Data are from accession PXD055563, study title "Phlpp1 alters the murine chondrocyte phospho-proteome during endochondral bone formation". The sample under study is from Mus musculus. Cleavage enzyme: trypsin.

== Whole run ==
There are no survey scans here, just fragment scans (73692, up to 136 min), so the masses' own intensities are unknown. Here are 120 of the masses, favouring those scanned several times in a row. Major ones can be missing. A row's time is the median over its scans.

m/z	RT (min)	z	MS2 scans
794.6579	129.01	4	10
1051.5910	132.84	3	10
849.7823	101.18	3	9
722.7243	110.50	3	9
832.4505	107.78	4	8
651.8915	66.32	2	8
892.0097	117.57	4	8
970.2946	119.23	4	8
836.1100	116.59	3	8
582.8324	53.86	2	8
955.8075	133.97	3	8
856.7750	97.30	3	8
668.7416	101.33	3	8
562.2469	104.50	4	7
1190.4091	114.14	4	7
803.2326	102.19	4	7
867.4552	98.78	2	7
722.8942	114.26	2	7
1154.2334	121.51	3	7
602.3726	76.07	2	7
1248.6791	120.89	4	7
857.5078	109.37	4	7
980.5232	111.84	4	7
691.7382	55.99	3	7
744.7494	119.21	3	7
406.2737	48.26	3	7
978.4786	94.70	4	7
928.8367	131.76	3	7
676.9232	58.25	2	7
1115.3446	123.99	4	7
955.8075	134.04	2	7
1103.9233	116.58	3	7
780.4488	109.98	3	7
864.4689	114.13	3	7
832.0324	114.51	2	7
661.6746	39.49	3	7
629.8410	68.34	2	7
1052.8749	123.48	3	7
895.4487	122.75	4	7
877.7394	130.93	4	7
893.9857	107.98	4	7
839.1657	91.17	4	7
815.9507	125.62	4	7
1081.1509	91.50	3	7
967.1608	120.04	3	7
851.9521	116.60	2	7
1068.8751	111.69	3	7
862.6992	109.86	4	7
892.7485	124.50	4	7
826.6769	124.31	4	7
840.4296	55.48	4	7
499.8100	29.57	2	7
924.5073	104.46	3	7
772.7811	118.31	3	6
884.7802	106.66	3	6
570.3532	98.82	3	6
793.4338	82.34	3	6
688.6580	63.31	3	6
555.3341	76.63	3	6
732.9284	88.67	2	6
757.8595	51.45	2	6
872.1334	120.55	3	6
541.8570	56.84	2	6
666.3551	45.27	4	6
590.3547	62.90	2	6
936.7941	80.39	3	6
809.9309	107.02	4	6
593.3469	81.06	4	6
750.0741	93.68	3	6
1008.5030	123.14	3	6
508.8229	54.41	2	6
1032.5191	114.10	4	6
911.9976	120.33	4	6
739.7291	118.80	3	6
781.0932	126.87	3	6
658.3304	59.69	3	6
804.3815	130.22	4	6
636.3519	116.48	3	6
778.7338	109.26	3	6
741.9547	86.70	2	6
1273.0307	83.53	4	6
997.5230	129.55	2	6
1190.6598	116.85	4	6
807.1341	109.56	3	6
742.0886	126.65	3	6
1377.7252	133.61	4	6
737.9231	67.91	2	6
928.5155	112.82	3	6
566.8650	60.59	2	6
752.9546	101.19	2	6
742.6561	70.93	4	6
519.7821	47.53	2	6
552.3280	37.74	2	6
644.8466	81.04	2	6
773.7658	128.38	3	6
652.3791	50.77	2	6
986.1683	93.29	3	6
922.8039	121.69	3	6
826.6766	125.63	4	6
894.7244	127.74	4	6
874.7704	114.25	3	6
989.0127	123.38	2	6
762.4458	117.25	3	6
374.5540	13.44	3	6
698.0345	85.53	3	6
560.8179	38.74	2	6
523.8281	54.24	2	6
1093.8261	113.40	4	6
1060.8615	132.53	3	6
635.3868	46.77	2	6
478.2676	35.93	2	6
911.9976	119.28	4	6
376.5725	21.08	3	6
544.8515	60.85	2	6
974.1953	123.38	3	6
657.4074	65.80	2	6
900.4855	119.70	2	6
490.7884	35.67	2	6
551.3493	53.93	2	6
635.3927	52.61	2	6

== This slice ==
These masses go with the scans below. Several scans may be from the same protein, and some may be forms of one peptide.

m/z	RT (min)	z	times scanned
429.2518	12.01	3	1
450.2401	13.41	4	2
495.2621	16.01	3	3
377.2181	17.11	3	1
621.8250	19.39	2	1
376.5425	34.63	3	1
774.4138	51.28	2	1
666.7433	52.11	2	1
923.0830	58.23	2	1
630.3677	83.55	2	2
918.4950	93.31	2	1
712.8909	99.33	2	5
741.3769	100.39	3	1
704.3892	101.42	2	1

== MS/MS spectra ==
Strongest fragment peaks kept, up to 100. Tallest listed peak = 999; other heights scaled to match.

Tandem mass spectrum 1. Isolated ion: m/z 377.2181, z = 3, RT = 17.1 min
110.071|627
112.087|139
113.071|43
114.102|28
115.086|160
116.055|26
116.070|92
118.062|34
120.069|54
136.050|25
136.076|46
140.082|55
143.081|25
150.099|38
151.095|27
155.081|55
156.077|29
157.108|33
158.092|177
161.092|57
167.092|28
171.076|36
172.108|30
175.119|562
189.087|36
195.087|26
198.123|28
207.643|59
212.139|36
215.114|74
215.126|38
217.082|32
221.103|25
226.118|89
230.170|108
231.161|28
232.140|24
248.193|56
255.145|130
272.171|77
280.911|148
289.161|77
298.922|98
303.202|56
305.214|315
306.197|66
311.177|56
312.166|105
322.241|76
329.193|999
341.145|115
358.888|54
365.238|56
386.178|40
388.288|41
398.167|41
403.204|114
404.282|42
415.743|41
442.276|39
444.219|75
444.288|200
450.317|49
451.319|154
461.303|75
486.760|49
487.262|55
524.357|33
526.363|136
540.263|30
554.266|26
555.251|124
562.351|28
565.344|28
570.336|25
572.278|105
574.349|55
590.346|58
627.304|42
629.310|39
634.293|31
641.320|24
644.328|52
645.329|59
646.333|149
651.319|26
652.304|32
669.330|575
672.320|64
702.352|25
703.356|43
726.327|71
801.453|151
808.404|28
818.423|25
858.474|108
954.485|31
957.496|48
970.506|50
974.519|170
Peaks accounted for: y(1) (175.119), y(2) (272.171), y(3) (329.193), y(4) (444.219), y(5) (572.278), y(6) (669.330), b(1)^2 (231.161), b(4) (801.453), b(5) (858.474), y(1)-18 (157.108), y(1)-17 (158.092), y(2)-17 (255.145), y(3)-17 (312.166), y(5)-18 (554.266), y(5)-17 (555.251), y(6)-18 (651.319), y(6)-17 (652.304), internal PQD (341.145), internal PQDG (398.167), immonium R-17 (112.087), intact tag (305.214)
Peptide candidates:
- (tmtpro)-RPQDGPR | 99%

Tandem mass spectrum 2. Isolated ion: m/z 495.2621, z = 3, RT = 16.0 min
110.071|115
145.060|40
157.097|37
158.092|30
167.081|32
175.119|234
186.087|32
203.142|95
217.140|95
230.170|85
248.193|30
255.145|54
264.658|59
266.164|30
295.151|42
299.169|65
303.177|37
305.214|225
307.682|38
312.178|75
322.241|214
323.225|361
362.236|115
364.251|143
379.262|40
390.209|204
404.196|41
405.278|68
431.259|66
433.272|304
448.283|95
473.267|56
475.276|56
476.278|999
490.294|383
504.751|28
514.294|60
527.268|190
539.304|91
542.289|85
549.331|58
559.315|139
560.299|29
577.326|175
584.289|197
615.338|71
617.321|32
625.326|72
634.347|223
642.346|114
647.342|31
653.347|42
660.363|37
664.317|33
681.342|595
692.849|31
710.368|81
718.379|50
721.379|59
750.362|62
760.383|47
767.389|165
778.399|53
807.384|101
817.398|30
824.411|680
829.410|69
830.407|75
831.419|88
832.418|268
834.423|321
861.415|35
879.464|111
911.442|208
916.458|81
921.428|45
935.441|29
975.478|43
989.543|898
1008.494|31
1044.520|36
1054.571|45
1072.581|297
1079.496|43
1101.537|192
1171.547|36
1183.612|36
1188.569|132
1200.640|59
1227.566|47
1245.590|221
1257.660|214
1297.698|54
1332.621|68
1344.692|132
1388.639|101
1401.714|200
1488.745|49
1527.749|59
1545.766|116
Peaks accounted for: y(1) (175.119), y(2) (312.178), y(4) (539.304), y(5) (653.347), y(6) (710.368), y(7) (767.389), y(8) (824.411), y(9) (911.442), y(10) (1008.494), y(10)^2 (504.751), b(1) (362.236), b(2) (476.278), b(4) (660.363), b(7) (831.419), y(1)-17 (158.092), y(2)-17 (295.151), y(7)-17 (750.362), y(8)-17 (807.384), y(8)-17^2 (404.196), b(4)-18 (642.346), a(2) (448.283), immonium H (110.071), intact tag (305.214)
Peptide candidates:
- (tmtpro)-GNPSGGGNVQHR | 99%

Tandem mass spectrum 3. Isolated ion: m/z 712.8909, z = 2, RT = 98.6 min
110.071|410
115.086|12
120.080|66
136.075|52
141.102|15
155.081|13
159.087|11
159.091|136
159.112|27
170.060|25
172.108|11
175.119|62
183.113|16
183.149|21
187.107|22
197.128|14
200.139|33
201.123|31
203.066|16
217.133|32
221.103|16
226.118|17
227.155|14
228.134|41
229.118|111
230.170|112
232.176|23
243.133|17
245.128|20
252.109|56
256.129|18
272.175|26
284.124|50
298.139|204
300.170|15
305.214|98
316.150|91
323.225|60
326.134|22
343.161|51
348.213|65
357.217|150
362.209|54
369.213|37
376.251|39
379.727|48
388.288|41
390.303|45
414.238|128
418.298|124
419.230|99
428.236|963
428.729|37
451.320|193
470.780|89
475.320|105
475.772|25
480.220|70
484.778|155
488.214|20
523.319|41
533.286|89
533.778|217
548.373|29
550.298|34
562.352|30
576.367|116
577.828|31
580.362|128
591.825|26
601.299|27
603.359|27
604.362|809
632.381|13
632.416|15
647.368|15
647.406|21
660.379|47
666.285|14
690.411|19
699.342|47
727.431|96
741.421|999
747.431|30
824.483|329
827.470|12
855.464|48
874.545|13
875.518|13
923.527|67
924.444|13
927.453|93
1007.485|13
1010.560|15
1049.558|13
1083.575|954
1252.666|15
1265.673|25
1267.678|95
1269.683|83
Peaks accounted for: y(1) (451.320), y(2) (580.362), y(3) (727.431), y(4) (824.483), y(5) (1010.560), b(2) (229.118), b(3) (316.150), b(5) (601.299), y(2)-18 (562.352), b(3)-18 (298.139), a(2) (201.123), immonium F (120.080), immonium W (159.091), intact tag (305.214)
Peptide candidates:
- IDSVWPFEK(tmtpro) | 99%

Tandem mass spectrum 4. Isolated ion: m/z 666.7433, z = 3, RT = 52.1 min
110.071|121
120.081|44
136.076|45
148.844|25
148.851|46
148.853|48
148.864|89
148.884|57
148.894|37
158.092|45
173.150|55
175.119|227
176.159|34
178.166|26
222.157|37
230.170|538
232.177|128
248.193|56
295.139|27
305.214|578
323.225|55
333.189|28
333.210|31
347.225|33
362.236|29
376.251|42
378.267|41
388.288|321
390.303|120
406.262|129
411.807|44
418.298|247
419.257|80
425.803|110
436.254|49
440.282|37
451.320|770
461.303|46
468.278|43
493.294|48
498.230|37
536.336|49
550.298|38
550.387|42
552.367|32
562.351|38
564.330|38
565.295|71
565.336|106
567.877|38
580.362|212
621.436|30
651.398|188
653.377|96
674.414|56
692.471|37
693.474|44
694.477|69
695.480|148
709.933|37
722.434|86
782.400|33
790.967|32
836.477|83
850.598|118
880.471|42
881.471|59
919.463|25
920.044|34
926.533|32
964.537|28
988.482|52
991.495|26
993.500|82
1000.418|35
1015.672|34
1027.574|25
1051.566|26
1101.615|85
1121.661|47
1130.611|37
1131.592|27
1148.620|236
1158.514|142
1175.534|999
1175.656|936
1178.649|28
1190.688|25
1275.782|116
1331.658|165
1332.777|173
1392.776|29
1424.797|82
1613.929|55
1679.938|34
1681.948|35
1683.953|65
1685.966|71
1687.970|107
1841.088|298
Peaks accounted for: y(1) (451.320), y(2) (580.362), y(3) (651.398), y(4) (722.434), y(5) (836.477), y(6) (964.537), y(7) (1051.566), y(8) (1148.620), y(9)^2 (790.967), b(1) (418.298), b(2) (850.598), b(2)^2 (425.803), b(7)^2 (674.414), b(8)^2 (709.933), y(2)-18 (562.351), y(8)-18 (1130.611), y(8)-17 (1131.592), a(1) (390.303), internal PSQNA (498.230), intact tag (305.214)
Peptide candidates:
- (tmtpro)-LK(tmtpro)PSQNAAEK(tmtpro) | 99%

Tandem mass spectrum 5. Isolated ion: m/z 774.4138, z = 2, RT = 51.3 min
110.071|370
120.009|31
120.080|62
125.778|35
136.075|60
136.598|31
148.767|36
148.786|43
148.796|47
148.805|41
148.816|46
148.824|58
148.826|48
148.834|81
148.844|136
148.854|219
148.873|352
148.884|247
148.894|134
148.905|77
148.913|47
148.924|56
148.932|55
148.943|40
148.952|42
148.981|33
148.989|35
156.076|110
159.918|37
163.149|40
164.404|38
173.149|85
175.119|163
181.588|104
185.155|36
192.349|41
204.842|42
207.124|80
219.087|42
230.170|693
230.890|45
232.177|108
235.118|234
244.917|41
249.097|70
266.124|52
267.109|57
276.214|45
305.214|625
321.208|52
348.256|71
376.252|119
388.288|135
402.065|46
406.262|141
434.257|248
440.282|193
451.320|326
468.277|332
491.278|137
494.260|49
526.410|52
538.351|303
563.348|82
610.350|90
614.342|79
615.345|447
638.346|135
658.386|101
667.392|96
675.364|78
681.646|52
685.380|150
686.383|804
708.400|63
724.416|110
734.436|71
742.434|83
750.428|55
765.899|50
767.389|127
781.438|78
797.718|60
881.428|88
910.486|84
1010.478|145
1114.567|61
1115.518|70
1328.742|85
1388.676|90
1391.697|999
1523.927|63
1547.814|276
Peaks accounted for: y(1) (451.320), y(2) (538.351), y(3) (667.392), y(4) (781.438), y(5) (910.486), y(7) (1114.567), b(1) (434.257), b(2) (491.278), b(3) (638.346), b(4) (767.389), b(5) (881.428), b(6) (1010.478), a(1) (406.262), a(3) (610.350), precursor-17^2 (765.899), precursor (1547.814), immonium F (120.080), intact tag (305.214)
Peptide candidates:
- (tmtpro)-EGFENESK(tmtpro) | 99%

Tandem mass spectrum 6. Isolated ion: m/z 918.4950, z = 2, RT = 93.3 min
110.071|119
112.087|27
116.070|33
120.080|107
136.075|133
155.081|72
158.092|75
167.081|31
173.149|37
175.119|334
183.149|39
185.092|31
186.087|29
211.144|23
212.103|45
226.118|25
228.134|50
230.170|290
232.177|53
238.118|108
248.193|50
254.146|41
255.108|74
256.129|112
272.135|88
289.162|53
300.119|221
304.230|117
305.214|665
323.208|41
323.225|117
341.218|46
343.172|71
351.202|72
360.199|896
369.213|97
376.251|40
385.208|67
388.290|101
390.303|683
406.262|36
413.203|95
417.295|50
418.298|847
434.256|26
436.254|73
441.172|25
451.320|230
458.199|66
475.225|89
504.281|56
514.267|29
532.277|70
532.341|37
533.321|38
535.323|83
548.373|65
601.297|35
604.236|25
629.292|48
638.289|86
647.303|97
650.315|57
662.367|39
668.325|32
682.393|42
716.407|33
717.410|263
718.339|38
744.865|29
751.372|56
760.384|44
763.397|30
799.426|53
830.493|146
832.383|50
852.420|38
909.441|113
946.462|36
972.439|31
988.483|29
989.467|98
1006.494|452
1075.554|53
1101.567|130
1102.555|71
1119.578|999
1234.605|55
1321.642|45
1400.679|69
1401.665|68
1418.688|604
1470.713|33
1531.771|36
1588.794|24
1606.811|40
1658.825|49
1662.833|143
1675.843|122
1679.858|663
Peaks accounted for: y(1) (175.119), y(2) (289.162), y(3) (360.199), y(4) (475.225), y(5) (638.289), y(6) (751.372), y(7) (852.420), y(8) (909.441), y(9) (1006.494), y(10) (1119.578), y(11) (1234.605), y(12) (1321.642), y(13) (1418.688), b(1) (418.298), b(4) (717.410), b(5) (830.493), y(1)-17 (158.092), y(2)-17 (272.135), y(3)-17 (343.172), y(4)-17 (458.199), y(9)-18 (988.483), y(9)-17 (989.467), y(10)-18 (1101.567), y(10)-17 (1102.555), y(13)-18 (1400.679), y(13)-17 (1401.665), a(1) (390.303), internal PG (155.081), internal PS-18 (167.081), internal LP-28 (183.149), internal PS (185.092), internal AN (186.087), internal LP (211.144), internal PGT-18 (238.118), internal PGT (256.129), internal PSD (300.119), internal LPGT (369.213), internal PSDL (413.203), internal PGTLY (532.277), internal PGTLYD (647.303), immonium R-17 (112.087), immonium Y (136.075), intact tag (305.214)
Peptide candidates:
- (tmtpro)-LPSDLPGTLYDANR | 99%

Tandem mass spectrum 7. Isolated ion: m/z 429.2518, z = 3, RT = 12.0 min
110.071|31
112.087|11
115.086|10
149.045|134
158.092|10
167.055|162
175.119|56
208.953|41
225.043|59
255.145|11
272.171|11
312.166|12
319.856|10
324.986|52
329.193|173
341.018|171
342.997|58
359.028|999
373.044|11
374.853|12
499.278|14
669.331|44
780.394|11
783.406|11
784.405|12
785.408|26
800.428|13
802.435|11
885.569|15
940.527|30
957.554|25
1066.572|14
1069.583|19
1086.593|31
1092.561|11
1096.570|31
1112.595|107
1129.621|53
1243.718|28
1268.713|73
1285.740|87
Relative to scan 1, this peptide measures about 156.10 Da heavier. Recurring here: that scan's y(1), y(2), y(3) and y(6). Moved by the same mass: that scan's b(4) to 957.554 (b(5) here).
Peaks accounted for: y(1) (175.119), y(2) (272.171), y(3) (329.193), y(6) (669.331), b(5) (957.554), y(1)-17 (158.092), y(2)-17 (255.145), y(3)-17 (312.166), b(5)-17 (940.527), b(6)-17^2 (499.278), precursor (1285.740), immonium R-17 (112.087)
Peptide candidates:
- (tmtpro)-RRPQDGPR | 90%

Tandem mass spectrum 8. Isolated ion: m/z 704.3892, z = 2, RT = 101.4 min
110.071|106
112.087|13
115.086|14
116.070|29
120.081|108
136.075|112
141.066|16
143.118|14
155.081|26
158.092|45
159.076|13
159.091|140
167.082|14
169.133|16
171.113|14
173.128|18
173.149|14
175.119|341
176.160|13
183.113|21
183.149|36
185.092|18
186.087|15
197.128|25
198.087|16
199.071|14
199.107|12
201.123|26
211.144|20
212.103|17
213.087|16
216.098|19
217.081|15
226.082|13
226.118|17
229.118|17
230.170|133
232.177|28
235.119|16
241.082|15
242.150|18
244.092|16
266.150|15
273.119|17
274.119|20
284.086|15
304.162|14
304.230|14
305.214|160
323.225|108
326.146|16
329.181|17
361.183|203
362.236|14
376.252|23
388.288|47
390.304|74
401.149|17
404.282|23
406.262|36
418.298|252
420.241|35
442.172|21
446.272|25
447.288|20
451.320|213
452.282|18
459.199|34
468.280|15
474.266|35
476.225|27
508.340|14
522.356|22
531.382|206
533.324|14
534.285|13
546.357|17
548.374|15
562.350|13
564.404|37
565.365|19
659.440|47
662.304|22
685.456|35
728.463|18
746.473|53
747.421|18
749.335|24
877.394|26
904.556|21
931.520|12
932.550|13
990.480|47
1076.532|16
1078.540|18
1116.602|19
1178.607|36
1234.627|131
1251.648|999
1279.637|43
Peaks accounted for: y(1) (175.119), y(3) (476.225), y(4) (662.304), y(5) (749.335), y(6) (877.394), y(7) (990.480), b(1) (418.298), b(2) (531.382), b(3) (659.440), b(4) (746.473), b(5) (932.550), y(1)-17 (158.092), y(2)-17 (273.119), y(3)-17 (459.199), b(4)-18 (728.463), a(1) (390.304), a(5) (904.556), internal IQS (329.181), immonium R-17 (112.087), immonium W (159.091), intact tag (305.214)
Peptide candidates:
- (tmtpro)-IIQSWWDR | 99%

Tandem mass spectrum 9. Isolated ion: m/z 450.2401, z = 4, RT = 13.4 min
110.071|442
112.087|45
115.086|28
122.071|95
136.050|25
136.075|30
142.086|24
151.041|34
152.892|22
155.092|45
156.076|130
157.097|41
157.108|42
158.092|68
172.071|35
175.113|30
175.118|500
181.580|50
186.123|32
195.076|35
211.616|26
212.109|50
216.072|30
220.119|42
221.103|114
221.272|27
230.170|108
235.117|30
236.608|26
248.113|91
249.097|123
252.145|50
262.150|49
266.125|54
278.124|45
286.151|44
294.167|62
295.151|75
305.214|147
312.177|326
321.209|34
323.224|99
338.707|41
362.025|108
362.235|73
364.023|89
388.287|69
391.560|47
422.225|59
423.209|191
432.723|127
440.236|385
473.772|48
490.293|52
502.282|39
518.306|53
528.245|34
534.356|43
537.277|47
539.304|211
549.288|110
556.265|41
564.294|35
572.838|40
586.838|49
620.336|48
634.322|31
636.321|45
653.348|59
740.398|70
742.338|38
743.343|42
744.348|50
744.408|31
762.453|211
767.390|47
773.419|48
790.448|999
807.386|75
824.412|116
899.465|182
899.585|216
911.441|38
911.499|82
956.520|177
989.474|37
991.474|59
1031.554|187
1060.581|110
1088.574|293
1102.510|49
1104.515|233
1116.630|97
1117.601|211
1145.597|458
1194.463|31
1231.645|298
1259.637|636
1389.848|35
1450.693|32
Relative to scan 2, the neutral mass is about 314.17 Da heavier. The peaks in common include that scan's b(1), y(1), y(2), y(4), y(5), y(7), y(8) and y(9). Shifted by that mass: that scan's b(2) to 790.448 (b(5) here), b(7) to 1145.597 (b(10) here).
Peaks accounted for: y(1) (175.118), y(2) (312.177), y(3) (440.236), y(4) (539.304), y(5) (653.348), y(7) (767.390), y(8) (824.412), y(9) (911.441), b(1) (362.235), b(4)^2 (338.707), b(5) (790.448), b(8) (1031.554), b(9) (1088.574), b(10) (1145.597), b(11) (1259.637), y(1)-18 (157.108), y(1)-17 (158.092), y(2)-18 (294.167), y(2)-17 (295.151), y(3)-18 (422.225), y(3)-17 (423.209), y(3)-17^2 (212.109), y(5)-17 (636.321), y(8)-17 (807.386), y(10)-17 (991.474), b(5)-17 (773.419), b(7)-18 (956.520), b(10)-18^2 (564.294), a(5) (762.453), a(9) (1060.581), a(10) (1117.601), a(11) (1231.645), internal GN (172.071), internal QH (266.125), immonium H (110.071), immonium R-17 (112.087), intact tag (305.214)
Peptide candidates:
- (tmtpro)-GSR(me)GNPSGGGNVQHR | 85%

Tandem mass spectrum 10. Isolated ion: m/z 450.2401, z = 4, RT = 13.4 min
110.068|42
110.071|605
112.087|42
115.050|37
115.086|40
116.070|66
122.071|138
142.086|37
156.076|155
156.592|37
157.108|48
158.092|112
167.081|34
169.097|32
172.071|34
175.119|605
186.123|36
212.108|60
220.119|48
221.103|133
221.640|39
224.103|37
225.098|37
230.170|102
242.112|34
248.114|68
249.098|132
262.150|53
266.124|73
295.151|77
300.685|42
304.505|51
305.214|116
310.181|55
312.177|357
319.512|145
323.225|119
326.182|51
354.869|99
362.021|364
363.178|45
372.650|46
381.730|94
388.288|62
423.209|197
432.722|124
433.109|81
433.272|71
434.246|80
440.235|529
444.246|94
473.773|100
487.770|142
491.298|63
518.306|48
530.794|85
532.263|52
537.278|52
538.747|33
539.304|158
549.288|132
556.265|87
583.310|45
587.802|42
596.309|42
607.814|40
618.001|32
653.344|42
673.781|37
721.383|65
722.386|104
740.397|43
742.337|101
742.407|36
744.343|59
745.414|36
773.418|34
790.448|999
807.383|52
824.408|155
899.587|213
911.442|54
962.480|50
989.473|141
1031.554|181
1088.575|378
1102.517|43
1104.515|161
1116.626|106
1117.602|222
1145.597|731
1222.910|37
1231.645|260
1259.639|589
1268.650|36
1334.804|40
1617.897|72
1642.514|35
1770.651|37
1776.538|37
Same precursor as scan 9 and at about the same time. The peaks in common include that scan's b(11), y(1), y(2), y(3), y(4), y(5), y(8) and y(9).
Peaks accounted for: y(1) (175.119), y(2) (312.177), y(2)^2 (156.592), y(3) (440.235), y(4) (539.304), y(5) (653.344), y(8) (824.408), y(9) (911.442), b(5) (790.448), b(7)^2 (487.770), b(8) (1031.554), b(9) (1088.575), b(10) (1145.597), b(11) (1259.639), y(1)-18 (157.108), y(1)-17 (158.092), y(2)-17 (295.151), y(3)-17 (423.209), y(3)-17^2 (212.108), y(8)-17 (807.383), b(5)-17 (773.418), a(10) (1117.602), a(11) (1231.645), internal GG (115.050), internal GN (172.071), internal PSG-18 (224.103), internal PSG (242.112), internal QH (266.124), immonium H (110.071), immonium R-17 (112.087), intact tag (305.214)
Peptide candidates:
- (tmtpro)-GSR(me)GNPSGGGNVQHR | 85%

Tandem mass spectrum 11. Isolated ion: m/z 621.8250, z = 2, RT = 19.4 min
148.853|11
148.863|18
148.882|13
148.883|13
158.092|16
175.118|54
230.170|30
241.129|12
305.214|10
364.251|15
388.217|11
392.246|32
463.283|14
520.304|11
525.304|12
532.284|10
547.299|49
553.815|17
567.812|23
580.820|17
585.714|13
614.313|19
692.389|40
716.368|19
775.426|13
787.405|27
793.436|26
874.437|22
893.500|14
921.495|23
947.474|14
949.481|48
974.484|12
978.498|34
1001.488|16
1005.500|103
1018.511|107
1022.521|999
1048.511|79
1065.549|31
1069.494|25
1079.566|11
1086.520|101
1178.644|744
Peaks accounted for: y(1) (175.118), b(1) (392.246), b(2) (463.283), b(3) (520.304), b(5) (692.389), b(6) (793.436), b(7) (921.495), y(1)-17 (158.092), y(7)-64 (716.368), y(8)-64 (787.405), b(6)-18 (775.426), a(1) (364.251), a(7) (893.500), intact tag (305.214)
Peptide candidates:
- (tmtpro)-SAGTATQM(ox)R | 90%

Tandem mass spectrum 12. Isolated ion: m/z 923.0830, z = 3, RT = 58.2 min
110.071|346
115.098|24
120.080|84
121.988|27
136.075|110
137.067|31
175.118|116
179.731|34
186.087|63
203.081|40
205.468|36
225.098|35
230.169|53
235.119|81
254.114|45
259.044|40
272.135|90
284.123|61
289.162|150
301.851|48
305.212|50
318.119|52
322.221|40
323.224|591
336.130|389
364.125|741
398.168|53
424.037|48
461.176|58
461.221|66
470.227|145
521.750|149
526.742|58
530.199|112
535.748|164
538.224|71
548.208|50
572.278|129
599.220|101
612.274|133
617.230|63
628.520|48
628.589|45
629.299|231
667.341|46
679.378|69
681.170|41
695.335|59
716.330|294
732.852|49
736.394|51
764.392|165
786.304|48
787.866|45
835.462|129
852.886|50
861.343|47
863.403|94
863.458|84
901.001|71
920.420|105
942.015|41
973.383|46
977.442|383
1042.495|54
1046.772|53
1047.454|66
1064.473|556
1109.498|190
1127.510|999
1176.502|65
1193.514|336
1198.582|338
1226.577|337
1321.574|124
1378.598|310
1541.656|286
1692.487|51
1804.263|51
Peaks accounted for: y(1) (175.118), y(2) (289.162), y(5) (572.278), y(6) (629.299), y(7) (716.330), y(8) (863.403), y(9) (920.420), y(10) (977.442), y(11) (1064.473), y(12) (1193.514), y(13) (1321.574), y(14) (1378.598), y(15) (1541.656), y(23)^2 (1176.502), b(6)^2 (470.227), b(7)^2 (535.748), b(8) (1127.510), b(9) (1226.577), b(12)^2 (787.866), y(2)-17 (272.135), y(6)-17 (612.274), y(11)-17 (1047.454), b(6)-18^2 (461.221), b(7)-18^2 (526.742), b(8)-18 (1109.498), a(9) (1198.582), internal GQ (186.087), internal HP (235.119), internal PGE (284.123), internal PGEN (398.168), immonium H (110.071), immonium F (120.080), immonium Y (136.075), intact tag (305.212)
Peptide candidates:
- (tmtpro)-Q(-nh3)DHPSSMGVYGQESGGFSGPGENR | 65%

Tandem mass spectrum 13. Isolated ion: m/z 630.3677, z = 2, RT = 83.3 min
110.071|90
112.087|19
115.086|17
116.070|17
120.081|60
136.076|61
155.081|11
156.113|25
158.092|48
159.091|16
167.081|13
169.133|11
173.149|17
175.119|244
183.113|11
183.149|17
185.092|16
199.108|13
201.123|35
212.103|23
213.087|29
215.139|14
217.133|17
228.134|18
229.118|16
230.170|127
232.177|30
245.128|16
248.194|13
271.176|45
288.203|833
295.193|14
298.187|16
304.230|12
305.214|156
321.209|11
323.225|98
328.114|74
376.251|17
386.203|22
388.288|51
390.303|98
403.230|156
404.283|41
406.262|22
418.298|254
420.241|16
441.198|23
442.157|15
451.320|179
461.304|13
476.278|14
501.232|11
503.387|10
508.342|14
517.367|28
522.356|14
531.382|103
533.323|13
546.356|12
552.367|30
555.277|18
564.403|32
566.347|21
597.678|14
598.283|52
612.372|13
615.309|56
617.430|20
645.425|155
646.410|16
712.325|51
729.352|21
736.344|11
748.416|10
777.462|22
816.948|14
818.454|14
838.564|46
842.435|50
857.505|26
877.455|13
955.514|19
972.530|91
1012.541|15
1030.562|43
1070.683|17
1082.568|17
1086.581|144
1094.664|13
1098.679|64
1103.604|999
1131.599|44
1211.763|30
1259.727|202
Peaks accounted for: y(1) (175.119), y(2) (288.203), y(3) (403.230), y(5) (615.309), y(6) (729.352), y(7) (842.435), b(1) (418.298), b(2) (531.382), b(3) (645.425), b(5) (857.505), b(6) (972.530), y(1)-17 (158.092), y(2)-17 (271.176), y(3)-17 (386.203), y(4)-17 (501.232), y(5)-17 (598.283), y(6)-17 (712.325), b(6)-17 (955.514), a(1) (390.303), a(2) (503.387), a(3) (617.430), precursor (1259.727), internal PD-28 (185.092), internal DL-28 (201.123), internal NP (212.103), internal PD (213.087), internal LN (228.134), internal DL (229.118), internal PDD (328.114), internal PDDL (441.198), internal NPDD (442.157), immonium R-17 (112.087), intact tag (305.214)
Peptide candidates:
- (tmtpro)-LLNPDDLR | 99%

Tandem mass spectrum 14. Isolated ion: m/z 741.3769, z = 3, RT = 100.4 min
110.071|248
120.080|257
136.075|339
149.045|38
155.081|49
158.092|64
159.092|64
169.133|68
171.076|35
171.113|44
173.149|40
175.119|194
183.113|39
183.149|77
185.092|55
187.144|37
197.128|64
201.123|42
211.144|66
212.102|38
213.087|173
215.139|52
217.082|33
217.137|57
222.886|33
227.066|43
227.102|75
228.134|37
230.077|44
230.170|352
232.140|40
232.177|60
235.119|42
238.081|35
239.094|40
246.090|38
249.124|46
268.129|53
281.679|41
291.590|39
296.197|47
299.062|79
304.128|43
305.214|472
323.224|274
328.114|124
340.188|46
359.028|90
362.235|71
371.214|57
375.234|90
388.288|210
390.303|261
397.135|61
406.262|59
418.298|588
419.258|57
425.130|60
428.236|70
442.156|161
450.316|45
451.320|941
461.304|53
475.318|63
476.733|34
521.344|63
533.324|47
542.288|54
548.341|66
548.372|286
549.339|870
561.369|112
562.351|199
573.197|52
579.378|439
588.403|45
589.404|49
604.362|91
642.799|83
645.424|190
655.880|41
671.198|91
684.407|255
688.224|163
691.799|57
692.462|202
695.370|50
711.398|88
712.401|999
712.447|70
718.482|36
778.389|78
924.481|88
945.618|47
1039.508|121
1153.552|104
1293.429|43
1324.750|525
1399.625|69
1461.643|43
Peaks accounted for: y(1) (451.320), y(2) (579.378), y(3) (692.462), b(1) (418.298), b(2) (549.339), b(3) (712.401), b(5) (924.481), b(6) (1039.508), b(7) (1153.552), b(9) (1399.625), y(2)-18 (561.369), y(2)-17 (562.351), y(2)-17^2 (281.679), a(1) (390.303), a(2) (521.344), a(3) (684.407), internal PD-28 (185.092), internal PD (213.087), internal DN (230.077), internal NM (246.090), internal PDD (328.114), internal PDDN (442.156), internal PDDNM (573.197), internal PDDNMD (688.224), immonium Y (136.075), intact tag (305.214)
Peptide candidates:
- (tmtpro)-LMYPDDNMDMLQK(tmtpro) | 99%

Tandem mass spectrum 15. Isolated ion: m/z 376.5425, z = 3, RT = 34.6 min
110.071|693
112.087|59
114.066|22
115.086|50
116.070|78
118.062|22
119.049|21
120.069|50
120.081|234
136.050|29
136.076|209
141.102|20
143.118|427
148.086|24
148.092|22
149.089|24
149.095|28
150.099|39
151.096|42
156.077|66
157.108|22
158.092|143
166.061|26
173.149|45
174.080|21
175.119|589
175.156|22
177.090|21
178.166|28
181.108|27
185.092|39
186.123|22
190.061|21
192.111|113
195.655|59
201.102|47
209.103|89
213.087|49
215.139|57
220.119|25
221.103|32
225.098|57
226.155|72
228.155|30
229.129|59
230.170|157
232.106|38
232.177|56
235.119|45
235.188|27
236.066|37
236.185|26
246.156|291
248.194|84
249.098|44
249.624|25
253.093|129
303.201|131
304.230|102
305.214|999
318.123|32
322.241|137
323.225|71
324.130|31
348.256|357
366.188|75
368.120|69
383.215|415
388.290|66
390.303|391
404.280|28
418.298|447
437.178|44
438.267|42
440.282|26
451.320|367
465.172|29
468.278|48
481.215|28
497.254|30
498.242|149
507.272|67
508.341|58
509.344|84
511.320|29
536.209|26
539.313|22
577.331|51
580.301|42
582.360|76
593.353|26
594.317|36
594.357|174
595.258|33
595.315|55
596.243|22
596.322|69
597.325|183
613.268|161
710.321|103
Peaks accounted for: y(1) (175.119), y(2) (246.156), y(3) (383.215), y(3)^2 (192.111), y(4) (498.242), y(4)^2 (249.624), y(5) (613.268), y(6) (710.321), b(1) (418.298), y(1)-18 (157.108), y(1)-17 (158.092), y(2)-17 (229.129), y(3)-17 (366.188), y(4)-17 (481.215), y(5)-18 (595.258), y(5)-17 (596.243), a(1) (390.303), internal DHA (324.130), internal DDH (368.120), internal PDDH (465.172), internal PDDHA (536.209), immonium H (110.071), immonium R-17 (112.087), intact tag (305.214)
Peptide candidates:
- (tmtpro)-IPDDHAR | 99%

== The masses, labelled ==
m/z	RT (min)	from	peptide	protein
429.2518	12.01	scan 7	(tmtpro)-RRPQDGPR	Setd1a
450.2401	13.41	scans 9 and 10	(tmtpro)-GSR(me)GNPSGGGNVQHR	Ewsr1
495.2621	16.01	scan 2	(tmtpro)-GNPSGGGNVQHR	Ewsr1
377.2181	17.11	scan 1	(tmtpro)-RPQDGPR	Setd1a
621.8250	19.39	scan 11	(tmtpro)-SAGTATQM(ox)R	Bad
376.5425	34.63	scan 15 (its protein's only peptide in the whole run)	(tmtpro)-IPDDHAR	Ttc17 (rests on one peptide)
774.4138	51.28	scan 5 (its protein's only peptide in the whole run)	(tmtpro)-EGFENESK(tmtpro)	Gbp2 (rests on one peptide)
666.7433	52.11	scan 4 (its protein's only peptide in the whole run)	(tmtpro)-LK(tmtpro)PSQNAAEK(tmtpro)	Khdc4 (rests on one peptide)
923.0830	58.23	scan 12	(tmtpro)-Q(-nh3)DHPSSMGVYGQESGGFSGPGENR (uncertain)	Ewsr1, if the peptide is right
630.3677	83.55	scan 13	(tmtpro)-LLNPDDLR	Ankle2
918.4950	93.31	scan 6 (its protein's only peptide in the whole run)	(tmtpro)-LPSDLPGTLYDANR	Adamts1 (rests on one peptide)
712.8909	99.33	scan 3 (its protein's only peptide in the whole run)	IDSVWPFEK(tmtpro)	Vat1 (rests on one peptide)
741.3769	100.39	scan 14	(tmtpro)-LMYPDDNMDMLQK(tmtpro)	Ankle2
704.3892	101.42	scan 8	(tmtpro)-IIQSWWDR	Bad

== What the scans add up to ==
- Scans 1 and 7: 2 peptides of Histone-lysine N-methyltransferase SETD1A (Setd1a, E9PYH6). These scans cover residues 1489-1496 of its 1716 residues.
- Scans 2, 9 and 10: 2 peptides of RNA-binding protein EWS (Ewsr1, Q61545). These scans cover residues 503-517 of its 655 residues. Scan 12 may belong here too.
- Scans 8 and 11: 2 peptides of Bcl2-associated agonist of cell death (Bad, Q61337). These scans cover residues 170-178 and 186-193 of its 204 residues.
- Scans 13 and 14: 2 peptides of Ankyrin repeat and LEM domain-containing protein 2 (Ankle2, Q6P1H6). These scans cover residues 76-83 and 390-402 of its 964 residues.